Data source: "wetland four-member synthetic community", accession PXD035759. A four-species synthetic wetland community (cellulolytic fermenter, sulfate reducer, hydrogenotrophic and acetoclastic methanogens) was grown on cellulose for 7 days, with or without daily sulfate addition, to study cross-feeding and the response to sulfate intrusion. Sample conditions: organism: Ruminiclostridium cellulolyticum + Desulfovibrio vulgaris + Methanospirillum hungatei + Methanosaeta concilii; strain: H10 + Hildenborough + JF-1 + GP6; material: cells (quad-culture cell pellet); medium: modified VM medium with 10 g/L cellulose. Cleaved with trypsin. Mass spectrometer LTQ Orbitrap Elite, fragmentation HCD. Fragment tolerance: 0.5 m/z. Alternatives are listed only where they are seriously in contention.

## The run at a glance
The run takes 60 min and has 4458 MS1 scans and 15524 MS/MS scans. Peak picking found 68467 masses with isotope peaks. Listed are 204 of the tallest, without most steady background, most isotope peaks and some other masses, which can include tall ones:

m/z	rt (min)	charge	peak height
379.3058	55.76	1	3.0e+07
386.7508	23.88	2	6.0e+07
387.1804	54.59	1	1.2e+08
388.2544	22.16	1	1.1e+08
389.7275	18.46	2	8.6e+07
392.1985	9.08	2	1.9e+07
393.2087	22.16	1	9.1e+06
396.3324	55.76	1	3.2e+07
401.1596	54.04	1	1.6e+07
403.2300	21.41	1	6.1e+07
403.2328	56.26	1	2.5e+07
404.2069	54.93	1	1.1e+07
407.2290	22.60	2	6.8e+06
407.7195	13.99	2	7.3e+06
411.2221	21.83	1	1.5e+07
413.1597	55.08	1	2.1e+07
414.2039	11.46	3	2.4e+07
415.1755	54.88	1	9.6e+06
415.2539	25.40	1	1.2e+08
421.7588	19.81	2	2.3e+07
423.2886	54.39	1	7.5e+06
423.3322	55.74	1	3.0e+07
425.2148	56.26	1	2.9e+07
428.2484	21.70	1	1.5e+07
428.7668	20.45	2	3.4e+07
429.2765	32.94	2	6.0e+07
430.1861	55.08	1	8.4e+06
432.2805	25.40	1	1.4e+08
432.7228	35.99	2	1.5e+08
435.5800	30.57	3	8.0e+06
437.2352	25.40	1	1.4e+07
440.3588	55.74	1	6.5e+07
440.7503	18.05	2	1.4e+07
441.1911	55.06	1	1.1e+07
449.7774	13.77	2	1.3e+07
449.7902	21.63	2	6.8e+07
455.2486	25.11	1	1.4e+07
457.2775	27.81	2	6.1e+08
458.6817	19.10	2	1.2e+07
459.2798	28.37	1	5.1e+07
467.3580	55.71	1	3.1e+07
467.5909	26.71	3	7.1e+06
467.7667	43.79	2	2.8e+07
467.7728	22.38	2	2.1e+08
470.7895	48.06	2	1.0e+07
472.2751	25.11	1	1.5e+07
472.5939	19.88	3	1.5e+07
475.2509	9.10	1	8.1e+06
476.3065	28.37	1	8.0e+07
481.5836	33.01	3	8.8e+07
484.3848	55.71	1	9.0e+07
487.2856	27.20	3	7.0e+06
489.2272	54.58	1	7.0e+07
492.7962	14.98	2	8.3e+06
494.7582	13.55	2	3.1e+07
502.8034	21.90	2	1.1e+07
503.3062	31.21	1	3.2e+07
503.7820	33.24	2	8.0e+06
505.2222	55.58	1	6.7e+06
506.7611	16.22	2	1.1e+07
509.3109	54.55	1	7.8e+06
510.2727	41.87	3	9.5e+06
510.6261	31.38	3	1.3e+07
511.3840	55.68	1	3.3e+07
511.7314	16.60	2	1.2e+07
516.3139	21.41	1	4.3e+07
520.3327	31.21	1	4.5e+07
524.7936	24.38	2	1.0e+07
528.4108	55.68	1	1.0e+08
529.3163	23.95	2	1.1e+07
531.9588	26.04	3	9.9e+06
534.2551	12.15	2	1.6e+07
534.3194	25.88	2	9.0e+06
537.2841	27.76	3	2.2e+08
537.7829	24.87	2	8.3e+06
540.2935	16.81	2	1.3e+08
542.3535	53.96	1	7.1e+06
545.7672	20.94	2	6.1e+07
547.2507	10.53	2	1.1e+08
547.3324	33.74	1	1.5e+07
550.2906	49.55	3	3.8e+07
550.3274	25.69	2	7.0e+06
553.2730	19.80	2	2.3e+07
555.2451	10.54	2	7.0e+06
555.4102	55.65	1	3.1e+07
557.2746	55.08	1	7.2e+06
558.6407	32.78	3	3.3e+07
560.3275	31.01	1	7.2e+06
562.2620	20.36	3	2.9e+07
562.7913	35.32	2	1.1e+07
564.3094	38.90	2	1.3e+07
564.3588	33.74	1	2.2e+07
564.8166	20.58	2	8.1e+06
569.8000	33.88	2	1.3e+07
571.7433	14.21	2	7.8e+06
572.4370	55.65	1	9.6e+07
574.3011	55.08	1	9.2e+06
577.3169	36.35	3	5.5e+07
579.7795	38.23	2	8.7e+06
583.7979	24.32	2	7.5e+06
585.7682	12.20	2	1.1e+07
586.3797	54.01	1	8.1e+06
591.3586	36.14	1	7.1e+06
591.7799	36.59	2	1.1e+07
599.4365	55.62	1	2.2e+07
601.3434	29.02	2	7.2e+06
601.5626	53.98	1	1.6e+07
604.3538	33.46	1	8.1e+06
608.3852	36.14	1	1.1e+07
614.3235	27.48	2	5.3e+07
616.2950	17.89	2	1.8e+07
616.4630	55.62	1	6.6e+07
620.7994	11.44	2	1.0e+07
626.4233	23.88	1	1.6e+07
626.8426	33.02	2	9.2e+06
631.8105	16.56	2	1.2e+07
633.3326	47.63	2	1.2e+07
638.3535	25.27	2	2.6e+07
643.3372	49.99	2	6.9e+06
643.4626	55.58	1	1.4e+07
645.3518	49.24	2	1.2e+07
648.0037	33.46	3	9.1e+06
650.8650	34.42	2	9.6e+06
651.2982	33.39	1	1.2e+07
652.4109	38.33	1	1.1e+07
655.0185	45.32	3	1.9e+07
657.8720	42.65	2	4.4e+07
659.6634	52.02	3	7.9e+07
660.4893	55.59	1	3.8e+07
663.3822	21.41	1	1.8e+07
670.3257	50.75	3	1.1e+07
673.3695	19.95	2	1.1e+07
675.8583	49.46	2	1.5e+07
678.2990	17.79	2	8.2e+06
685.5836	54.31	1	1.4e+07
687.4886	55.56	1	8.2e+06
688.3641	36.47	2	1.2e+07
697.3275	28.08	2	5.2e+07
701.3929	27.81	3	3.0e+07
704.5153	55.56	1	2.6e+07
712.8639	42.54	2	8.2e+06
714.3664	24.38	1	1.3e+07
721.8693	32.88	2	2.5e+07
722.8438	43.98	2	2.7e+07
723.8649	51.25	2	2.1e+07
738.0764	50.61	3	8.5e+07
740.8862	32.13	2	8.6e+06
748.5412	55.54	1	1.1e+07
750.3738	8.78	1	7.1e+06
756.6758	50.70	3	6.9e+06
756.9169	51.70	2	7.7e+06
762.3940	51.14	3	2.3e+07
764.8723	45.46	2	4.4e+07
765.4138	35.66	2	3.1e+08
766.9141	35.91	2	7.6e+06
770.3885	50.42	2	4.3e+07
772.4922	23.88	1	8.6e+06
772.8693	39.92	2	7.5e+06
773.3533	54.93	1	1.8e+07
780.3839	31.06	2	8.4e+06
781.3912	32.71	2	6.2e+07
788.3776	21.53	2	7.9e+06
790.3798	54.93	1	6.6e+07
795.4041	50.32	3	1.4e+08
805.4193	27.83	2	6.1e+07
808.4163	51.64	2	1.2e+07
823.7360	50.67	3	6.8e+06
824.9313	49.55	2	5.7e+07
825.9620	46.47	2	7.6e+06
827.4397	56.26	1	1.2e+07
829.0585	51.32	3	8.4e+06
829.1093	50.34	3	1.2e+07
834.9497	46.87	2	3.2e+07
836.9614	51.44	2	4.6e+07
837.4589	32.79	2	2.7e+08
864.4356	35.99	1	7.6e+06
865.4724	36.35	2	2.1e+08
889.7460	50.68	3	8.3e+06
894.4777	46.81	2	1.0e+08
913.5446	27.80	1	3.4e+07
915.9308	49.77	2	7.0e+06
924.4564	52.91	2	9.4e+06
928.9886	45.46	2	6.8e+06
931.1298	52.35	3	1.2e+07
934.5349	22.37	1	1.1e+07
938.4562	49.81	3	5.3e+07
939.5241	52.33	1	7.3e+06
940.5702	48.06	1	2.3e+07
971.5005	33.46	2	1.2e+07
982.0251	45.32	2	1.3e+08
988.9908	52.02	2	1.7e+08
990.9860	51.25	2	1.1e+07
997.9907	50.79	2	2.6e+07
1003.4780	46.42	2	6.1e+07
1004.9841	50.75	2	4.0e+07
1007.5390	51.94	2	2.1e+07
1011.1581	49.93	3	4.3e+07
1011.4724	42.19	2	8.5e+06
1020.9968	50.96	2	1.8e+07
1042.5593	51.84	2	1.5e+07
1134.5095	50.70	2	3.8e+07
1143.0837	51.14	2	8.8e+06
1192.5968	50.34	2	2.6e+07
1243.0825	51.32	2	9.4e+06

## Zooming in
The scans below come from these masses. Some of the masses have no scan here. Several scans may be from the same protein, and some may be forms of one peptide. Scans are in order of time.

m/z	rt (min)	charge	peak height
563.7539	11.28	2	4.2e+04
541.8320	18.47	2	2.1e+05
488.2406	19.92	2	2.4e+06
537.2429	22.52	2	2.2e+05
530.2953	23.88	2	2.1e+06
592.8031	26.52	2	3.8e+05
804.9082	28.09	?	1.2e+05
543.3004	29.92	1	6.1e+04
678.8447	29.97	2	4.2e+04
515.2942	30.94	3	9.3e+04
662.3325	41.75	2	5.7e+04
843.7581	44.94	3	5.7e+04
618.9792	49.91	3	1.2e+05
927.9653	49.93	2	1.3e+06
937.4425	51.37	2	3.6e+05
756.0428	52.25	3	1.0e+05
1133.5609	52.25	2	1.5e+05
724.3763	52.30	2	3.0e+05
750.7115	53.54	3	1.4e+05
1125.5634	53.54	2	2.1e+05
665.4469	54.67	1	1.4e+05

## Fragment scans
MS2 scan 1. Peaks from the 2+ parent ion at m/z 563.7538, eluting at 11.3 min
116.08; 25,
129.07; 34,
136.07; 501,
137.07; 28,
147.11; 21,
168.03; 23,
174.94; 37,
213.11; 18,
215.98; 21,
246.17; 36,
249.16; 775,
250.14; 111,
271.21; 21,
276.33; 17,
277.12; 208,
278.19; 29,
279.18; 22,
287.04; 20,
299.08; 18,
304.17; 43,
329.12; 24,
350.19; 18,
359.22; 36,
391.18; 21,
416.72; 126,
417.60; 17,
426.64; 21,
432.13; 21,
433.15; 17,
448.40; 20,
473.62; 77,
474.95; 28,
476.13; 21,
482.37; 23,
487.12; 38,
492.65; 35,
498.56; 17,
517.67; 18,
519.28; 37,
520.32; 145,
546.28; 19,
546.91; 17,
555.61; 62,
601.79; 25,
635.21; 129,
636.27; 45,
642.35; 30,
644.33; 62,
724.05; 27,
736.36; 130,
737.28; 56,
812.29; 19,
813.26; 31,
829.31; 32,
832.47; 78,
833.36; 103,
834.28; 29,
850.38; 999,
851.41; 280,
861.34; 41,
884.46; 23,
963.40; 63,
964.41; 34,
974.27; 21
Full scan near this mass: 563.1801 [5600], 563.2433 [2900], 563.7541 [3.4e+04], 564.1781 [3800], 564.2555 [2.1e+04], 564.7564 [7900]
Fragment matches: 304.17: y2 | 520.32: y4 | 635.21: y5 | 736.36: y6 | 850.38: y7 | 963.40: y8 | 277.12: b2 | 391.18: b3 | 833.36: y7-17 | 416.72: y7-18^2+ | 249.16: a2 | 636.27: y5 isotope | 737.28: y6 isotope | 834.28: y7-17 isotope | 851.41: y7 isotope | 964.41: y8 isotope
Sequence: YINTDSEER
Chance of being right: 99%

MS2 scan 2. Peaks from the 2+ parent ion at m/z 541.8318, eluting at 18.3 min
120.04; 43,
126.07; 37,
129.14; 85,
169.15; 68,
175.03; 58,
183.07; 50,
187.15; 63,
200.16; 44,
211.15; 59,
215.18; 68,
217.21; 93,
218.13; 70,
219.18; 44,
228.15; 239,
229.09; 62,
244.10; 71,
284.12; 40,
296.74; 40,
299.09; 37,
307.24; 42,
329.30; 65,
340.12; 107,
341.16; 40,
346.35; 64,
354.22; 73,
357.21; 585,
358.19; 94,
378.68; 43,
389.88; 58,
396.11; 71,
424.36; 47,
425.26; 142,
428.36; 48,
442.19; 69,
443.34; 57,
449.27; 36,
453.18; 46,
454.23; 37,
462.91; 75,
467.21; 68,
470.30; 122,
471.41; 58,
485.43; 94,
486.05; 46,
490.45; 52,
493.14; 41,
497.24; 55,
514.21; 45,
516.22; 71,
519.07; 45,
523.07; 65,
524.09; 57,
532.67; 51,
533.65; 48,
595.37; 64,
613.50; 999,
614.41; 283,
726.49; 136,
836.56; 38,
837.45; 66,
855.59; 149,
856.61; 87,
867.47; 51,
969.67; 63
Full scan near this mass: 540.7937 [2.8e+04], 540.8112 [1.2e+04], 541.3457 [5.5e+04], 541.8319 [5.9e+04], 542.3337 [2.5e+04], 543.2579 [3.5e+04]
Fragment matches: 218.13: y2 | 346.35: y3 | 613.50: y6 | 307.24: y6^2+ | 726.49: y7 | 855.59: y8 | 969.67: y9 | 485.43: y9^2+ | 228.15: b2 | 357.21: b3 | 470.30: b4 | 129.14: y1-18 | 595.37: y6-18 | 211.15: b2-17 | 340.12: b3-17 | 453.18: b4-17 | 358.19: b3 isotope | 614.41: y6 isotope | 856.61: y8 isotope
Sequence: LNEIPGIKAK
Chance of being right: 99%

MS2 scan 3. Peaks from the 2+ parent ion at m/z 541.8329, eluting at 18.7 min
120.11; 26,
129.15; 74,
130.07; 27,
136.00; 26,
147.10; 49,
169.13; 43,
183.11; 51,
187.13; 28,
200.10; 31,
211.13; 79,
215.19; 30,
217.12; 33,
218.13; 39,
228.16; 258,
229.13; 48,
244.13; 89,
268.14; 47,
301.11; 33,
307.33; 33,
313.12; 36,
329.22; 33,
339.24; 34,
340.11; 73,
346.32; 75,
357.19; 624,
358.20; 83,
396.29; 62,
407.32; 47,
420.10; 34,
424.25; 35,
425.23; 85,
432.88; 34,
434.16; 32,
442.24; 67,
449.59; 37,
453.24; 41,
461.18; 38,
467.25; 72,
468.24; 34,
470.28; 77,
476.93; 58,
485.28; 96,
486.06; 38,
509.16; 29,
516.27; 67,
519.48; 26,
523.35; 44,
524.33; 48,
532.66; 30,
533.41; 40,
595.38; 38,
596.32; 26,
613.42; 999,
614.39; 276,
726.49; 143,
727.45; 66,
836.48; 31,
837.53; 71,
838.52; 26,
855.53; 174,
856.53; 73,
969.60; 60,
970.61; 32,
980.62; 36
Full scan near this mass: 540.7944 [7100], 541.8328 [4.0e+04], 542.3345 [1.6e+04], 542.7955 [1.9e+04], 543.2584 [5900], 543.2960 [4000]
Same precursor as scan 2 and at about the same time. Shared peaks include scan 2's b4, y2, y3, y6, y7, y8, y9 and y9^2+.
Fragment matches: 147.10: y1 | 218.13: y2 | 346.32: y3 | 516.27: y5 | 613.42: y6 | 726.49: y7 | 855.53: y8 | 969.60: y9 | 485.28: y9^2+ | 228.16: b2 | 357.19: b3 | 470.28: b4 | 129.15: y1-18 | 595.38: y6-18 | 211.13: b2-17 | 339.24: b3-18 | 340.11: b3-17 | 453.24: b4-17 | 358.20: b3 isotope | 614.39: y6 isotope | 727.45: y7 isotope | 856.53: y8 isotope | 970.61: y9 isotope
Sequence: LNEIPGIKAK
Chance of being right: 99%

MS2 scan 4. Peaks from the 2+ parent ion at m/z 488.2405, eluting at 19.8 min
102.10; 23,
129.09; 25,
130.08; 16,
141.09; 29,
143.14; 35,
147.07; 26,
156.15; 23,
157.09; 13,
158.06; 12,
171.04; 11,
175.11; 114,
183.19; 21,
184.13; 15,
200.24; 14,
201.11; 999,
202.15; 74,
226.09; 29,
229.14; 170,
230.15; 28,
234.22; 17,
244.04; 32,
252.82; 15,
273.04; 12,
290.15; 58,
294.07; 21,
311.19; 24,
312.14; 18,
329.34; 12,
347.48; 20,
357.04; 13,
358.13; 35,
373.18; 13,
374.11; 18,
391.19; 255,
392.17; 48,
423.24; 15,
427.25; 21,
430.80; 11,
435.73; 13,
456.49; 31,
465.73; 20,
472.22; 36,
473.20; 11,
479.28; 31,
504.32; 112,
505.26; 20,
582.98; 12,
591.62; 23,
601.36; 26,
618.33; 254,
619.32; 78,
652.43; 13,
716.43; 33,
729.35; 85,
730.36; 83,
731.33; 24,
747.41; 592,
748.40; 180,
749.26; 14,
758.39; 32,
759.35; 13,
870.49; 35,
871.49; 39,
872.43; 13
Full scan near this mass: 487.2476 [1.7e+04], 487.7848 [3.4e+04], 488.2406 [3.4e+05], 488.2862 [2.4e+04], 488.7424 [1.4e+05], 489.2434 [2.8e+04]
Fragment matches: 147.07: y1 | 504.32: y5 | 201.11: b2 | 472.22: b5 | 129.09: y1-18 | 183.19: b2-18 | 102.10: a1 | 479.28: precursor-18^2+ | 473.20: b5 isotope | 505.26: y5 isotope
Sequence: EAAEAATNAK
Chance of being right: 35%
Competing matches: MPEWKER (confidence 5%); anything else (confidence 60%)
The fragments do not clearly separate these candidates.

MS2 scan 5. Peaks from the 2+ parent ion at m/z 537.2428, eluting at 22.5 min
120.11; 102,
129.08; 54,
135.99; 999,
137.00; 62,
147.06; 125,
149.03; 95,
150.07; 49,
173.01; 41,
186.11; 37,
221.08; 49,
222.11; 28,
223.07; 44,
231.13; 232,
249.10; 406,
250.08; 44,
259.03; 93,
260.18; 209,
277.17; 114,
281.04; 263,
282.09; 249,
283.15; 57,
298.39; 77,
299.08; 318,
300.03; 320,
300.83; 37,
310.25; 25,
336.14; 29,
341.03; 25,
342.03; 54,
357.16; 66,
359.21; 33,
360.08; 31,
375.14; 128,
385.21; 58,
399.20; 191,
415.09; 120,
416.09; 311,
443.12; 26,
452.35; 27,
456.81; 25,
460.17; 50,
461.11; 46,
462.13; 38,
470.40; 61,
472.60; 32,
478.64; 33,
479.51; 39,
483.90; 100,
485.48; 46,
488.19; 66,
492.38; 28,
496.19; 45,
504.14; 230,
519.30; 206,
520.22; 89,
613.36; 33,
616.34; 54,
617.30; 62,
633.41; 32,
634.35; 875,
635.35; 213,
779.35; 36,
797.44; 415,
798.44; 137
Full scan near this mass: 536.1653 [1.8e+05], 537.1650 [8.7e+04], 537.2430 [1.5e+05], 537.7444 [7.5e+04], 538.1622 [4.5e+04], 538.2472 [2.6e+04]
Fragment matches: 147.06: y1 | 260.18: y2 | 375.14: y3 | 519.30: y5 | 634.35: y6 | 797.44: y7 | 399.20: y7^2+ | 277.17: b2 | 129.08: y1-18 | 616.34: y6-18 | 617.30: y6-17 | 779.35: y7-18 | 259.03: b2-18 | 249.10: a2 | 120.11: immonium F | 135.99: immonium Y | 520.22: y5 isotope | 635.35: y6 isotope | 798.44: y7 isotope
Sequence: EFYDGSDIK
Chance of being right: 99%

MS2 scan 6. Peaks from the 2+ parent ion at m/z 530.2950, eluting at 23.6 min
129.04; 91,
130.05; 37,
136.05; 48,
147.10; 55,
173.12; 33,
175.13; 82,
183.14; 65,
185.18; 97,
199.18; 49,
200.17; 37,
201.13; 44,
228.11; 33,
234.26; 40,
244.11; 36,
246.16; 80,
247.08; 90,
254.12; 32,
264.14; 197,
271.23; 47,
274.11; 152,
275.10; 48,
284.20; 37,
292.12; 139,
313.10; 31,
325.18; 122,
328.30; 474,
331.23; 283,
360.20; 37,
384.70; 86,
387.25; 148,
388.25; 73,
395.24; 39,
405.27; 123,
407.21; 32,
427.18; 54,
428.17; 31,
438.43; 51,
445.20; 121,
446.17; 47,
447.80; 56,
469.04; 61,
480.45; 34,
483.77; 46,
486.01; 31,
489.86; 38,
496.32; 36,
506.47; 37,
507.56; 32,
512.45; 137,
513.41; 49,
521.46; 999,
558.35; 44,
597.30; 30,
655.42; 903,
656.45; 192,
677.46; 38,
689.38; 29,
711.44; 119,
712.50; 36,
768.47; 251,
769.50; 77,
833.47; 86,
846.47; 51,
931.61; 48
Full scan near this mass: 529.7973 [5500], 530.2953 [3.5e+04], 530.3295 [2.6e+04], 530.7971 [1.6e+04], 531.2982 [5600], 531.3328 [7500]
Fragment matches: 147.10: y1 | 234.26: y2 | 331.23: y3 | 445.20: y4 | 558.35: y5 | 655.42: y6 | 328.30: y6^2+ | 768.47: y7 | 384.70: y7^2+ | 931.61: y8 | 292.12: b2 | 405.27: b3 | 129.04: y1-18 | 427.18: y4-18 | 274.11: b2-18 | 387.25: b3-18 | 597.30: b5-18 | 711.44: b6-18 | 264.14: a2 | 521.46: precursor-18^2+ | 136.05: immonium Y | 446.17: y4 isotope | 656.45: y6 isotope | 769.50: y7 isotope
Sequence: QYLPINPSK
Chance of being right: 99%

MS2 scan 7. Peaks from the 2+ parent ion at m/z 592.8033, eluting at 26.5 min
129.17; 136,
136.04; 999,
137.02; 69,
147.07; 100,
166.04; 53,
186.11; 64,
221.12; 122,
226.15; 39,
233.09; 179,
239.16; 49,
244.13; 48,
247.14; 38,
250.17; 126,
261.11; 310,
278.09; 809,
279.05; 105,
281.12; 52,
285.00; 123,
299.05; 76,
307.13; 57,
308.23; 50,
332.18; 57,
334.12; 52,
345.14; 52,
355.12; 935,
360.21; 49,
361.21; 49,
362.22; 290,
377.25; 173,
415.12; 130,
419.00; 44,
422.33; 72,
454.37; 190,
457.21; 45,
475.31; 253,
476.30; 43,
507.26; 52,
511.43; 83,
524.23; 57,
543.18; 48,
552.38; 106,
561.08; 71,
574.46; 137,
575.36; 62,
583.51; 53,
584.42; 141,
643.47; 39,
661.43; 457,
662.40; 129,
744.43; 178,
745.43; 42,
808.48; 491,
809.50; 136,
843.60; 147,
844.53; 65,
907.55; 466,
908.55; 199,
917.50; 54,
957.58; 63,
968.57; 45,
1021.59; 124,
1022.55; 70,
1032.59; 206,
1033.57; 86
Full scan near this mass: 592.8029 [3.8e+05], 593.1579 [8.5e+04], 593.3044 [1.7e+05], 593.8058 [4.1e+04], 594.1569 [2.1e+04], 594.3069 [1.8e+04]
Fragment matches: 147.07: y1 | 362.22: y3 | 475.31: y4 | 574.46: y5 | 661.43: y6 | 808.48: y7 | 907.55: y8 | 454.37: y8^2+ | 1021.59: y9 | 511.43: y9^2+ | 278.09: b2 | 377.25: b3 | 524.23: b4 | 129.17: y1-18 | 244.13: y2-17 | 345.14: y3-17 | 643.47: y6-18 | 360.21: b3-17 | 507.26: b4-17 | 250.17: a2 | 261.11: y2 or b2-17 | 476.30: y4 isotope | 575.36: y5 isotope | 662.40: y6 isotope | 809.50: y7 isotope | 908.55: y8 isotope | 1022.55: y9 isotope
Sequence: YNVM[Oxidation]SVLTNK
Chance of being right: 99%

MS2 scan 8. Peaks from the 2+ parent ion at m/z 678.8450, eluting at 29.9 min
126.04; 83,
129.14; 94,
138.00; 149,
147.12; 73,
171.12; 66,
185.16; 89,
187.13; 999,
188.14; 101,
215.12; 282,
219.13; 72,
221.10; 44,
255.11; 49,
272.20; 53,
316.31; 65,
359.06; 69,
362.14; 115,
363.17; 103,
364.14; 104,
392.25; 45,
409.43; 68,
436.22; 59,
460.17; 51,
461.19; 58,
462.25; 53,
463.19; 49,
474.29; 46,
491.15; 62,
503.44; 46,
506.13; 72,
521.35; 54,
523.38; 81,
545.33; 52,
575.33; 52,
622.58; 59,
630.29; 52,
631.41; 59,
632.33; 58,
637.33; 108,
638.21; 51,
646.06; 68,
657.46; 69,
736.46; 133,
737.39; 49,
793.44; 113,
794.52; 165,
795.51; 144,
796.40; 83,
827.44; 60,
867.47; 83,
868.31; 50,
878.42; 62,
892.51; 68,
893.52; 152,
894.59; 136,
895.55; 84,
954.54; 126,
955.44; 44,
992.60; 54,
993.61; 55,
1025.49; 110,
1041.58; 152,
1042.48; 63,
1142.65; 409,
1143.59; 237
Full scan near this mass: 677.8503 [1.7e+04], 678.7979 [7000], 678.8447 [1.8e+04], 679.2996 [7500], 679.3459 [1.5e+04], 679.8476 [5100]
Fragment matches: 147.12: y1 | 409.43: y3 | 523.38: y4 | 637.33: y5 | 736.46: y6 | 867.47: y7 | 954.54: y8 | 1041.58: y9 | 521.35: y9^2+ | 1142.65: y10 | 215.12: b2 | 316.31: b3 | 129.14: y1-18 | 392.25: y3-17 | 187.13: a2 | 638.21: y5 isotope | 737.39: y6 isotope | 868.31: y7 isotope | 955.44: y8 isotope | 1042.48: y9 isotope | 1143.59: y10 isotope
Sequence: TITSSMVNNYVK
Chance of being right: 99%

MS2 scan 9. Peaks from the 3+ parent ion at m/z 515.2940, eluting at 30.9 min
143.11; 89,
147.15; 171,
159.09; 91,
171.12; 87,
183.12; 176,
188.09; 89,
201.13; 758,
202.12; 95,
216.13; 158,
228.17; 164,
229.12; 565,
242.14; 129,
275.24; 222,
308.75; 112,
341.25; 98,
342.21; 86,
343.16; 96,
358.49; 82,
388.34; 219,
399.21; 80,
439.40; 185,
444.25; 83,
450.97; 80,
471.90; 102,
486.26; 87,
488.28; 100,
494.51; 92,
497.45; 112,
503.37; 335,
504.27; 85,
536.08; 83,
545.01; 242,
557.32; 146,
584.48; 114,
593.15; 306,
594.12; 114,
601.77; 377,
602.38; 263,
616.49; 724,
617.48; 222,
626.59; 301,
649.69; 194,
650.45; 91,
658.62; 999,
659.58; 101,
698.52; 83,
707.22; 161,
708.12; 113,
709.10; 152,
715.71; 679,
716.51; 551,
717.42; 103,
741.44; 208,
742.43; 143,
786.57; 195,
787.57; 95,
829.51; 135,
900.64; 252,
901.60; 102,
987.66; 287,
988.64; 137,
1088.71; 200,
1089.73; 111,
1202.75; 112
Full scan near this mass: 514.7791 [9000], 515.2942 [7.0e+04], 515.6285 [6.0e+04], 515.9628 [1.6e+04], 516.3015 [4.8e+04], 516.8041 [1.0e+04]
Fragment matches: no assignments
Sequence: unassigned

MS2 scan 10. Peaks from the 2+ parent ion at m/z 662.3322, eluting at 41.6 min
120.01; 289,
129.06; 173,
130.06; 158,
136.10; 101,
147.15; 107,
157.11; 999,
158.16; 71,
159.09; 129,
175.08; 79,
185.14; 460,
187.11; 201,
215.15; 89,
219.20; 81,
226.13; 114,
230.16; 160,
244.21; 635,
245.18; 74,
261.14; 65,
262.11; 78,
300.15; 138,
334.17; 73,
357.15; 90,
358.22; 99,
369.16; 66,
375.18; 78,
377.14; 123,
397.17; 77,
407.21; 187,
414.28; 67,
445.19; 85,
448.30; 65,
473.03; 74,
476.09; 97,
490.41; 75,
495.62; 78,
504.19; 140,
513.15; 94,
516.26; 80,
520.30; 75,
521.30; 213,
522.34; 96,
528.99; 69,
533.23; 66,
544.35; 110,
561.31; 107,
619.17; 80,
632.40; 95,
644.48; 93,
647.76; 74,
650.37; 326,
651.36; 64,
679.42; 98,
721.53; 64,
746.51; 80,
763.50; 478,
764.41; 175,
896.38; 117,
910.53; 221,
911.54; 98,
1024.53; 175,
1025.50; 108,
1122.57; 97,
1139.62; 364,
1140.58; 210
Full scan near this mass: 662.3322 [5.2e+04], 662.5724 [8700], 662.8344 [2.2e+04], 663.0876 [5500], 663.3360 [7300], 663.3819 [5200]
Fragment matches: 147.15: y1 | 244.21: y2 | 407.21: y3 | 521.30: y4 | 650.37: y5 | 763.50: y6 | 910.53: y7 | 1024.53: y8 | 1139.62: y9 | 185.14: b2 | 300.15: b3 | 414.28: b4 | 561.31: b5 | 129.06: y1-18 | 226.13: y2-18 | 746.51: y6-17 | 1122.57: y9-17 | 397.17: b4-17 | 544.35: b5-17 | 157.11: a2 | 533.23: a5 | 120.01: immonium F | 136.10: immonium Y | 522.34: y4 isotope | 651.36: y5 isotope | 764.41: y6 isotope | 911.54: y7 isotope | 1025.50: y8 isotope | 1140.58: y9 isotope
Sequence: ALDNFLENYPK
Chance of being right: 99%

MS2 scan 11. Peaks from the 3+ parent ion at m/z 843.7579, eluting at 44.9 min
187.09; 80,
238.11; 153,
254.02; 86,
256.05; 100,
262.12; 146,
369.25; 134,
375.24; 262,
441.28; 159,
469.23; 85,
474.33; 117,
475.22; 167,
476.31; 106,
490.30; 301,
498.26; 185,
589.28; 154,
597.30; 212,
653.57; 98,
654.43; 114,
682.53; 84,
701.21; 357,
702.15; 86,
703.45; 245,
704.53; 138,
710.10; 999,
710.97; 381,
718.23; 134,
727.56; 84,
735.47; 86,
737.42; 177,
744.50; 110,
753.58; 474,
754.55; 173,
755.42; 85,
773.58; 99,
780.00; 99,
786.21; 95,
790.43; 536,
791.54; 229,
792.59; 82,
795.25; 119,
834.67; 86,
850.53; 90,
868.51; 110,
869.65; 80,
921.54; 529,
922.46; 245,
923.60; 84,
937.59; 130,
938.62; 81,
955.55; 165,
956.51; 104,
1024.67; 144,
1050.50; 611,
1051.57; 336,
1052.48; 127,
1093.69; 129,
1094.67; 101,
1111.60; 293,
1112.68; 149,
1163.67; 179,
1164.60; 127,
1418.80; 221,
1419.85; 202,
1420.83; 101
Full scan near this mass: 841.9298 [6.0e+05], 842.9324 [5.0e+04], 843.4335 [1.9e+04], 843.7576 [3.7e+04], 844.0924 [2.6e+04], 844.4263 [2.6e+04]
Fragment matches: 262.12: y2 | 375.24: y3 | 490.30: y4 | 589.28: y5 | 703.45: y6 | 790.43: y7 | 921.54: y8 | 1050.50: y9 | 1163.67: y10 | 1418.80: y13 | 710.10: y13^2+ | 753.58: y14^2+ | 469.23: b6 | 597.30: b7 | 654.43: b8 | 1024.67: b12 | 1111.60: b13 | 744.50: y14-18^2+ | 735.47: b9-18 | 441.28: a6 | 704.53: y6 isotope | 791.54: y7 isotope | 922.46: y8 isotope | 1051.57: y9 isotope | 1112.68: b13 isotope | 1164.60: y10 isotope | 1419.85: y13 isotope
Sequence: GVPAGSQGVGTLSPGTLEMSNVDLSR
Chance of being right: 99%

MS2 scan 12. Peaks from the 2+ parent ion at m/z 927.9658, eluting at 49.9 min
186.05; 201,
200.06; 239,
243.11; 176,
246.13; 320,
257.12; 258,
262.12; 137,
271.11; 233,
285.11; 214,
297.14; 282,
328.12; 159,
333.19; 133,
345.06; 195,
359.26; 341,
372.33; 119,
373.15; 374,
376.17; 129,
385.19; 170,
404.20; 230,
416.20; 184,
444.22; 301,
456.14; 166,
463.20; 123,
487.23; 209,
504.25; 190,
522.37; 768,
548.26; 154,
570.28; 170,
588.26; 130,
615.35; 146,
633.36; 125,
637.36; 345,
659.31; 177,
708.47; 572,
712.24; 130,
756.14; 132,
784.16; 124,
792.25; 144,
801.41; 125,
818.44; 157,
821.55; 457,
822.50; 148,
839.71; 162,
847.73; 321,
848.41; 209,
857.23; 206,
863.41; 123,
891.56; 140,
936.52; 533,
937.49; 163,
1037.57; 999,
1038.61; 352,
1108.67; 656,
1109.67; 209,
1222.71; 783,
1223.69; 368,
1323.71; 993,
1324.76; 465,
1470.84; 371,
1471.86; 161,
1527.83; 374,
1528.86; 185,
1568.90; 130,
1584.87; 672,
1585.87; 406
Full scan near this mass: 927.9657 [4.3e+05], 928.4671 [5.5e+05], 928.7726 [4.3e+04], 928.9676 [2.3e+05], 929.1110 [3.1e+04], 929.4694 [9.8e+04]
Fragment matches: 246.13: y2 | 359.26: y3 | 522.37: y4 | 637.36: y5 | 708.47: y6 | 821.55: y7 | 936.52: y8 | 1037.57: y9 | 1108.67: y10 | 1222.71: y11 | 1323.71: y12 | 1470.84: y13 | 1527.83: y14 | 1584.87: y15 | 857.23: y16^2+ | 271.11: b3 | 328.12: b4 | 385.19: b5 | 633.36: b7 | 818.44: b9 | 615.35: b7-18 | 801.41: b9-17 | 243.11: a3 | 504.25: a6 | 822.50: y7 isotope | 937.49: y8 isotope | 1038.61: y9 isotope | 1109.67: y10 isotope | 1223.69: y11 isotope | 1324.76: y12 isotope | 1471.86: y13 isotope | 1528.86: y14 isotope | 1585.87: y15 isotope
Sequence: AAQGGFTNATDIADYLVK
Chance of being right: 99%

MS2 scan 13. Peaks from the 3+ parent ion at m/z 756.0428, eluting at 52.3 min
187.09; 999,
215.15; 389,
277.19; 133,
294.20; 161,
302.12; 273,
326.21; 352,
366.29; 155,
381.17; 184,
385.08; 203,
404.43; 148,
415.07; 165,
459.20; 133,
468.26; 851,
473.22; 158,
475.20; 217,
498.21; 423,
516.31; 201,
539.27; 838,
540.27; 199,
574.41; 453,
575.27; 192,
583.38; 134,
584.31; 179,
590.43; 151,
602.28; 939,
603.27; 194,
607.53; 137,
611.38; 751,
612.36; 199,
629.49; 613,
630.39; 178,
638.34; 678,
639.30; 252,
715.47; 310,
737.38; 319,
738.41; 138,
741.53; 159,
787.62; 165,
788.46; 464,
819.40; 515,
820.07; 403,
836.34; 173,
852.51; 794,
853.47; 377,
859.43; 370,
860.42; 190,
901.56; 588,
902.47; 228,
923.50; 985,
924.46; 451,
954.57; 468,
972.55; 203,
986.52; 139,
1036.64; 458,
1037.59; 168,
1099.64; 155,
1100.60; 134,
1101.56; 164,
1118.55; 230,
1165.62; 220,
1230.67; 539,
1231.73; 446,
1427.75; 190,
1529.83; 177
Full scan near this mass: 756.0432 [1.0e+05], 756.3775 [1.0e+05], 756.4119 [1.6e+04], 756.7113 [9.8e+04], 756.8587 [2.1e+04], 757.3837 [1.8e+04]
Fragment matches: 294.20: y2 | 381.17: y3 | 468.26: y4 | 539.27: y5 | 638.34: y6 | 737.38: y7 | 852.51: y8 | 923.50: y9 | 1036.64: y10 | 1165.62: y11 | 583.38: y11^2+ | 1427.75: y13 | 819.40: y15^2+ | 215.15: b2 | 459.20: b4 | 516.31: b5 | 629.49: b6 | 954.57: b9 | 1101.56: b10 | 1230.67: b11 | 1529.83: b14 | 277.19: y2-17 | 611.38: b6-18 | 187.09: a2 | 302.12: a3 | 540.27: y5 isotope | 612.36: b6-18 isotope | 630.39: b6 isotope | 639.30: y6 isotope | 738.41: y7 isotope | 853.47: y8 isotope | 924.46: y9 isotope | 1037.59: y10 isotope | 1231.73: b11 isotope
Sequence: TIDEGLPLDFEIADVVASSM[Oxidation]K
Chance of being right: 99%

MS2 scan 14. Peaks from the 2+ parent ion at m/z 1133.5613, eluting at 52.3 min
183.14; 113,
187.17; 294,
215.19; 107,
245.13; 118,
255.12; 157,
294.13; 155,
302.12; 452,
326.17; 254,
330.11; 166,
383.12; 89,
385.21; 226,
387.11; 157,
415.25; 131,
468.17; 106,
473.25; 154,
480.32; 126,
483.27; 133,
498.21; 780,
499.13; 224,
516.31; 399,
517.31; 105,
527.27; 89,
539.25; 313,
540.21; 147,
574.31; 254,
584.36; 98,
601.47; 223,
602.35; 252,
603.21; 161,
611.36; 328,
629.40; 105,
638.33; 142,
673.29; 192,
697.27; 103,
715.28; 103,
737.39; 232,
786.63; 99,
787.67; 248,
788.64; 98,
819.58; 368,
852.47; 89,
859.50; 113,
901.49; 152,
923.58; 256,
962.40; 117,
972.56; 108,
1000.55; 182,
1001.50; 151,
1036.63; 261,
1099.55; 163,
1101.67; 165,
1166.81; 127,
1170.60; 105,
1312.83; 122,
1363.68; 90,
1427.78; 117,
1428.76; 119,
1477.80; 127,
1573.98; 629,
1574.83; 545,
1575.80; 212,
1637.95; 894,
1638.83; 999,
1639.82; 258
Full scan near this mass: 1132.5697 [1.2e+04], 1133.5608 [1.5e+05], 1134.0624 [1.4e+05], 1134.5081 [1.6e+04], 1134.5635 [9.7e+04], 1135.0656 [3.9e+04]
Same neutral mass as scan 13, at another charge and at about the same time. Shared peaks include scan 13's y5, y6, y7, y8, y9, y10, y13 and y15^2+.
Fragment matches: 294.13: y2 | 468.17: y4 | 539.25: y5 | 638.33: y6 | 737.39: y7 | 852.47: y8 | 923.58: y9 | 1036.63: y10 | 1312.83: y12 | 1427.78: y13 | 1637.95: y15 | 819.58: y15^2+ | 215.19: b2 | 330.11: b3 | 516.31: b5 | 629.40: b6 | 1101.67: b10 | 498.21: b5-18 | 611.36: b6-18 | 187.17: a2 | 302.12: a3 | 601.47: a6 | 499.13: b5-18 isotope | 517.31: b5 isotope | 540.21: y5 isotope | 1428.76: y13 isotope | 1638.83: y15 isotope
Sequence: TIDEGLPLDFEIADVVASSM[Oxidation]K
Chance of being right: 99%

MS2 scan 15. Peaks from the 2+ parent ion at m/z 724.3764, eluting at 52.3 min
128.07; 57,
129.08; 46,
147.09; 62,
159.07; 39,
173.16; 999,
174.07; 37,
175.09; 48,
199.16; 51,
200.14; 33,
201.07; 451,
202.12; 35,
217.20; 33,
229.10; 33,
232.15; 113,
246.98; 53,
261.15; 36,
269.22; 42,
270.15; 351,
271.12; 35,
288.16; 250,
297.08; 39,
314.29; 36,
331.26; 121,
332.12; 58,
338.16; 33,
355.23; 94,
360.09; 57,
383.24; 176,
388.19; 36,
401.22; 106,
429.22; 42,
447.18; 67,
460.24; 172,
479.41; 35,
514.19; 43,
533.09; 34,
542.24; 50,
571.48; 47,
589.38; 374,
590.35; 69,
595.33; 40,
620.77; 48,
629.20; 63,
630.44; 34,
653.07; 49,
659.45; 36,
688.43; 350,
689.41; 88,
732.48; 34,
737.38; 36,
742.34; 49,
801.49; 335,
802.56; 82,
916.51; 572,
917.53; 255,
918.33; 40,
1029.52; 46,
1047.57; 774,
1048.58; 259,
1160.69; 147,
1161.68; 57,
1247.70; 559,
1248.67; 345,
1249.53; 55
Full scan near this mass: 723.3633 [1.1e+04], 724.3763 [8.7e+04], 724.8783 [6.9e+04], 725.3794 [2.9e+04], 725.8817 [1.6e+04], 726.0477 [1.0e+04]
Fragment matches: 175.09: y1 | 232.15: y2 | 331.26: y3 | 460.24: y4 | 589.38: y5 | 688.43: y6 | 801.49: y7 | 916.51: y8 | 1047.57: y9 | 1160.69: y10 | 1247.70: y11 | 201.07: b2 | 288.16: b3 | 314.29: y3-17 | 1029.52: y9-18 | 270.15: b3-18 | 383.24: b4-18 | 742.34: b7-18 | 173.16: a2 | 732.48: a7 | 401.22: b4 or y7^2+ | 590.35: y5 isotope | 689.41: y6 isotope | 802.56: y7 isotope | 917.53: y8 isotope | 1048.58: y9 isotope | 1161.68: y10 isotope | 1248.67: y11 isotope
Sequence: SISLMDLVEEVGR
Chance of being right: 99%

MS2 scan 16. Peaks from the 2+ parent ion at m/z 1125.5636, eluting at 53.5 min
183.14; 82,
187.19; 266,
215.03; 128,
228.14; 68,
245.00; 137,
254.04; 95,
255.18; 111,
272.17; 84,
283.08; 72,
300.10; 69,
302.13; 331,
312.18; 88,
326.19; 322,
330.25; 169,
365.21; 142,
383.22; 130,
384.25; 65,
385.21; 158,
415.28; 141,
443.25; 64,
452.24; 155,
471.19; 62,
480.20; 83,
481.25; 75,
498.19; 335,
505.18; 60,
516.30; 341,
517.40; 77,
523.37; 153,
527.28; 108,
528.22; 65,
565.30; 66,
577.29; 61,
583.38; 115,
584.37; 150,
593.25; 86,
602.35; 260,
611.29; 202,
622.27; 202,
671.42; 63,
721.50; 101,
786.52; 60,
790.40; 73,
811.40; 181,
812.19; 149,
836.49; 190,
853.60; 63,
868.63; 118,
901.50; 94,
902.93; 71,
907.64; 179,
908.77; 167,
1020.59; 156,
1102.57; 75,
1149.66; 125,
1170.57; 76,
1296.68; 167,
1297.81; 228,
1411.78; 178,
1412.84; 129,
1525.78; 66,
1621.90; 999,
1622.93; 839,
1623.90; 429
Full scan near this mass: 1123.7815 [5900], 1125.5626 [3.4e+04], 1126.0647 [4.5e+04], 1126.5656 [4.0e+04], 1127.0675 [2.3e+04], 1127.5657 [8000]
Against scan 13, this peptide measures about 15.99 Da lighter. Shared peaks include that scan's b5. Shifted by that mass: that scan's y3 to 365.21, y4 to 452.24, y5 to 523.37, y6 to 622.27, y7 to 721.50.
Fragment matches: 365.21: y3 | 452.24: y4 | 523.37: y5 | 622.27: y6 | 721.50: y7 | 836.49: y8 | 907.64: y9 | 1020.59: y10 | 1149.66: y11 | 1296.68: y12 | 1411.78: y13 | 1621.90: y15 | 330.25: b3 | 516.30: b5 | 505.18: y5-18 | 312.18: b3-18 | 498.19: b5-18 | 611.29: b6-18 | 187.19: a2 | 302.13: a3 | 811.40: y15^2+ or a8 | 517.40: b5 isotope | 1412.84: y13 isotope | 1622.93: y15 isotope
Sequence: TIDEGLPLDFEIADVVASSMK
Chance of being right: 99%

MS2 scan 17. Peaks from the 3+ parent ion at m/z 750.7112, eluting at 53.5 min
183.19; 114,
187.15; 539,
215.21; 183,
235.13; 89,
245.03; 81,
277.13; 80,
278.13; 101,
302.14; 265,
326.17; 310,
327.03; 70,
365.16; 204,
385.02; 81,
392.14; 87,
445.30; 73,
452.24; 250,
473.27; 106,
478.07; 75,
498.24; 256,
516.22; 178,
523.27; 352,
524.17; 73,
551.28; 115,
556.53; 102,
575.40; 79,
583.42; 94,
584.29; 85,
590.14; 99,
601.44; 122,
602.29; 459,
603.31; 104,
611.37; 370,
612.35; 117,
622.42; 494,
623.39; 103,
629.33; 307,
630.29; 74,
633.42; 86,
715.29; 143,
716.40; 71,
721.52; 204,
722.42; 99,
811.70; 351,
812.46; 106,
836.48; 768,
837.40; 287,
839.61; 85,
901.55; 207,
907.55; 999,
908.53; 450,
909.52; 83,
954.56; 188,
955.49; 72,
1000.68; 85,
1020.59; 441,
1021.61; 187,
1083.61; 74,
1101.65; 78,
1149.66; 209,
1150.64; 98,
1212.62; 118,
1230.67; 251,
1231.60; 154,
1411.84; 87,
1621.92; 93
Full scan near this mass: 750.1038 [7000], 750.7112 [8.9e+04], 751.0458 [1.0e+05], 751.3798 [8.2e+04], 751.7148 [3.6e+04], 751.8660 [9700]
The same neutral mass as scan 16, at another charge and at about the same time. Recurring here: that scan's y6, y7, y8, y9, y10, y11, y13 and y15.
Fragment matches: 278.13: y2 | 365.16: y3 | 183.19: y3^2+ | 452.24: y4 | 523.27: y5 | 622.42: y6 | 721.52: y7 | 836.48: y8 | 907.55: y9 | 1020.59: y10 | 1149.66: y11 | 575.40: y11^2+ | 1411.84: y13 | 1621.92: y15 | 811.70: y15^2+ | 215.21: b2 | 516.22: b5 | 629.33: b6 | 839.61: b8 | 954.56: b9 | 478.07: b9^2+ | 1101.65: b10 | 551.28: b10^2+ | 1230.67: b11 | 445.30: y9-18^2+ | 498.24: b5-18 | 611.37: b6-18 | 1083.61: b10-18 | 1212.62: b11-18 | 187.15: a2 | 302.14: a3 | 524.17: y5 isotope | 612.35: b6-18 isotope | 623.39: y6 isotope | 630.29: b6 isotope | 722.42: y7 isotope | 837.40: y8 isotope | 908.53: y9 isotope | 955.49: b9 isotope | 1021.61: y10 isotope | 1150.64: y11 isotope | 1231.60: b11 isotope
Sequence: TIDEGLPLDFEIADVVASSMK
Chance of being right: 99%

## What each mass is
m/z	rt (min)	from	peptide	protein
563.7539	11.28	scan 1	YINTDSEER	argS
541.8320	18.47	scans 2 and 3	LNEIPGIKAK	Iron-only hydrogenase system regulator (B8I1J9)
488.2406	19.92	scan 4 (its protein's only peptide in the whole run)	EAAEAATNAK (only a guess)	histidine kinase (F4BXQ5), if the peptide is right (rests on one peptide)
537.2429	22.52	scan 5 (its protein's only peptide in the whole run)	EFYDGSDIK	Cell envelope-related transcriptional attenuator (B8I7C2) (rests on one peptide)
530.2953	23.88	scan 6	QYLPINPSK	Collagenase and related protease-like protein (B8I9E2)
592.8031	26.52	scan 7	YNVM[Oxidation]SVLTNK	Iron-only hydrogenase system regulator (B8I1J9)
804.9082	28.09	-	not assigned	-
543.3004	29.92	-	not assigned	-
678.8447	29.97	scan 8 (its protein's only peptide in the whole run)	TITSSMVNNYVK	DUF1836 domain-containing protein (B8I0U5) (rests on one peptide)
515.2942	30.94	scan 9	not assigned	-
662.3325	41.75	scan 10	ALDNFLENYPK	Collagenase and related protease-like protein (B8I9E2)
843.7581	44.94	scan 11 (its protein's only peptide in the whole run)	GVPAGSQGVGTLSPGTLEMSNVDLSR	Flagellar hook protein FlgE (B8I3P5) (rests on one peptide)
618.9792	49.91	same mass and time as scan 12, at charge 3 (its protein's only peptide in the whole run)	AAQGGFTNATDIADYLVK	argH (rests on one peptide)
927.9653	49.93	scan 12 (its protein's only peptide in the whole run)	AAQGGFTNATDIADYLVK	argH (rests on one peptide)
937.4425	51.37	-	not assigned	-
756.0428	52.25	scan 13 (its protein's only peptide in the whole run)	TIDEGLPLDFEIADVVASSM[Oxidation]K	Glutamine synthetase catalytic region (B8I719) (rests on one peptide)
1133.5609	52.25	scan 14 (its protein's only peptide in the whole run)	TIDEGLPLDFEIADVVASSM[Oxidation]K	Glutamine synthetase catalytic region (B8I719) (rests on one peptide)
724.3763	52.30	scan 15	SISLMDLVEEVGR	argS
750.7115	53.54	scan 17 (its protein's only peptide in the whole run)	TIDEGLPLDFEIADVVASSMK	Glutamine synthetase catalytic region (B8I719) (rests on one peptide)
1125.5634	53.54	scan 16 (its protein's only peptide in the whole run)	TIDEGLPLDFEIADVVASSMK	Glutamine synthetase catalytic region (B8I719) (rests on one peptide)
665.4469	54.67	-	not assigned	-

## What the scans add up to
- Scans 1 and 15: 2 peptides of Arginine--tRNA ligase (argS, B8I592). These scans cover residues 228-236 and 397-409 of its 564 residues.
- Scans 2, 3 and 7: 2 peptides of Iron-only hydrogenase system regulator (Ccel_3345, B8I1J9). These scans cover residues 4-13 and 70-79 of its 88 residues.
- Scans 6 and 10: 2 peptides of Collagenase and related protease-like protein (Ccel_1040, B8I9E2). These scans cover residues 143-151 and 297-307 of its 360 residues.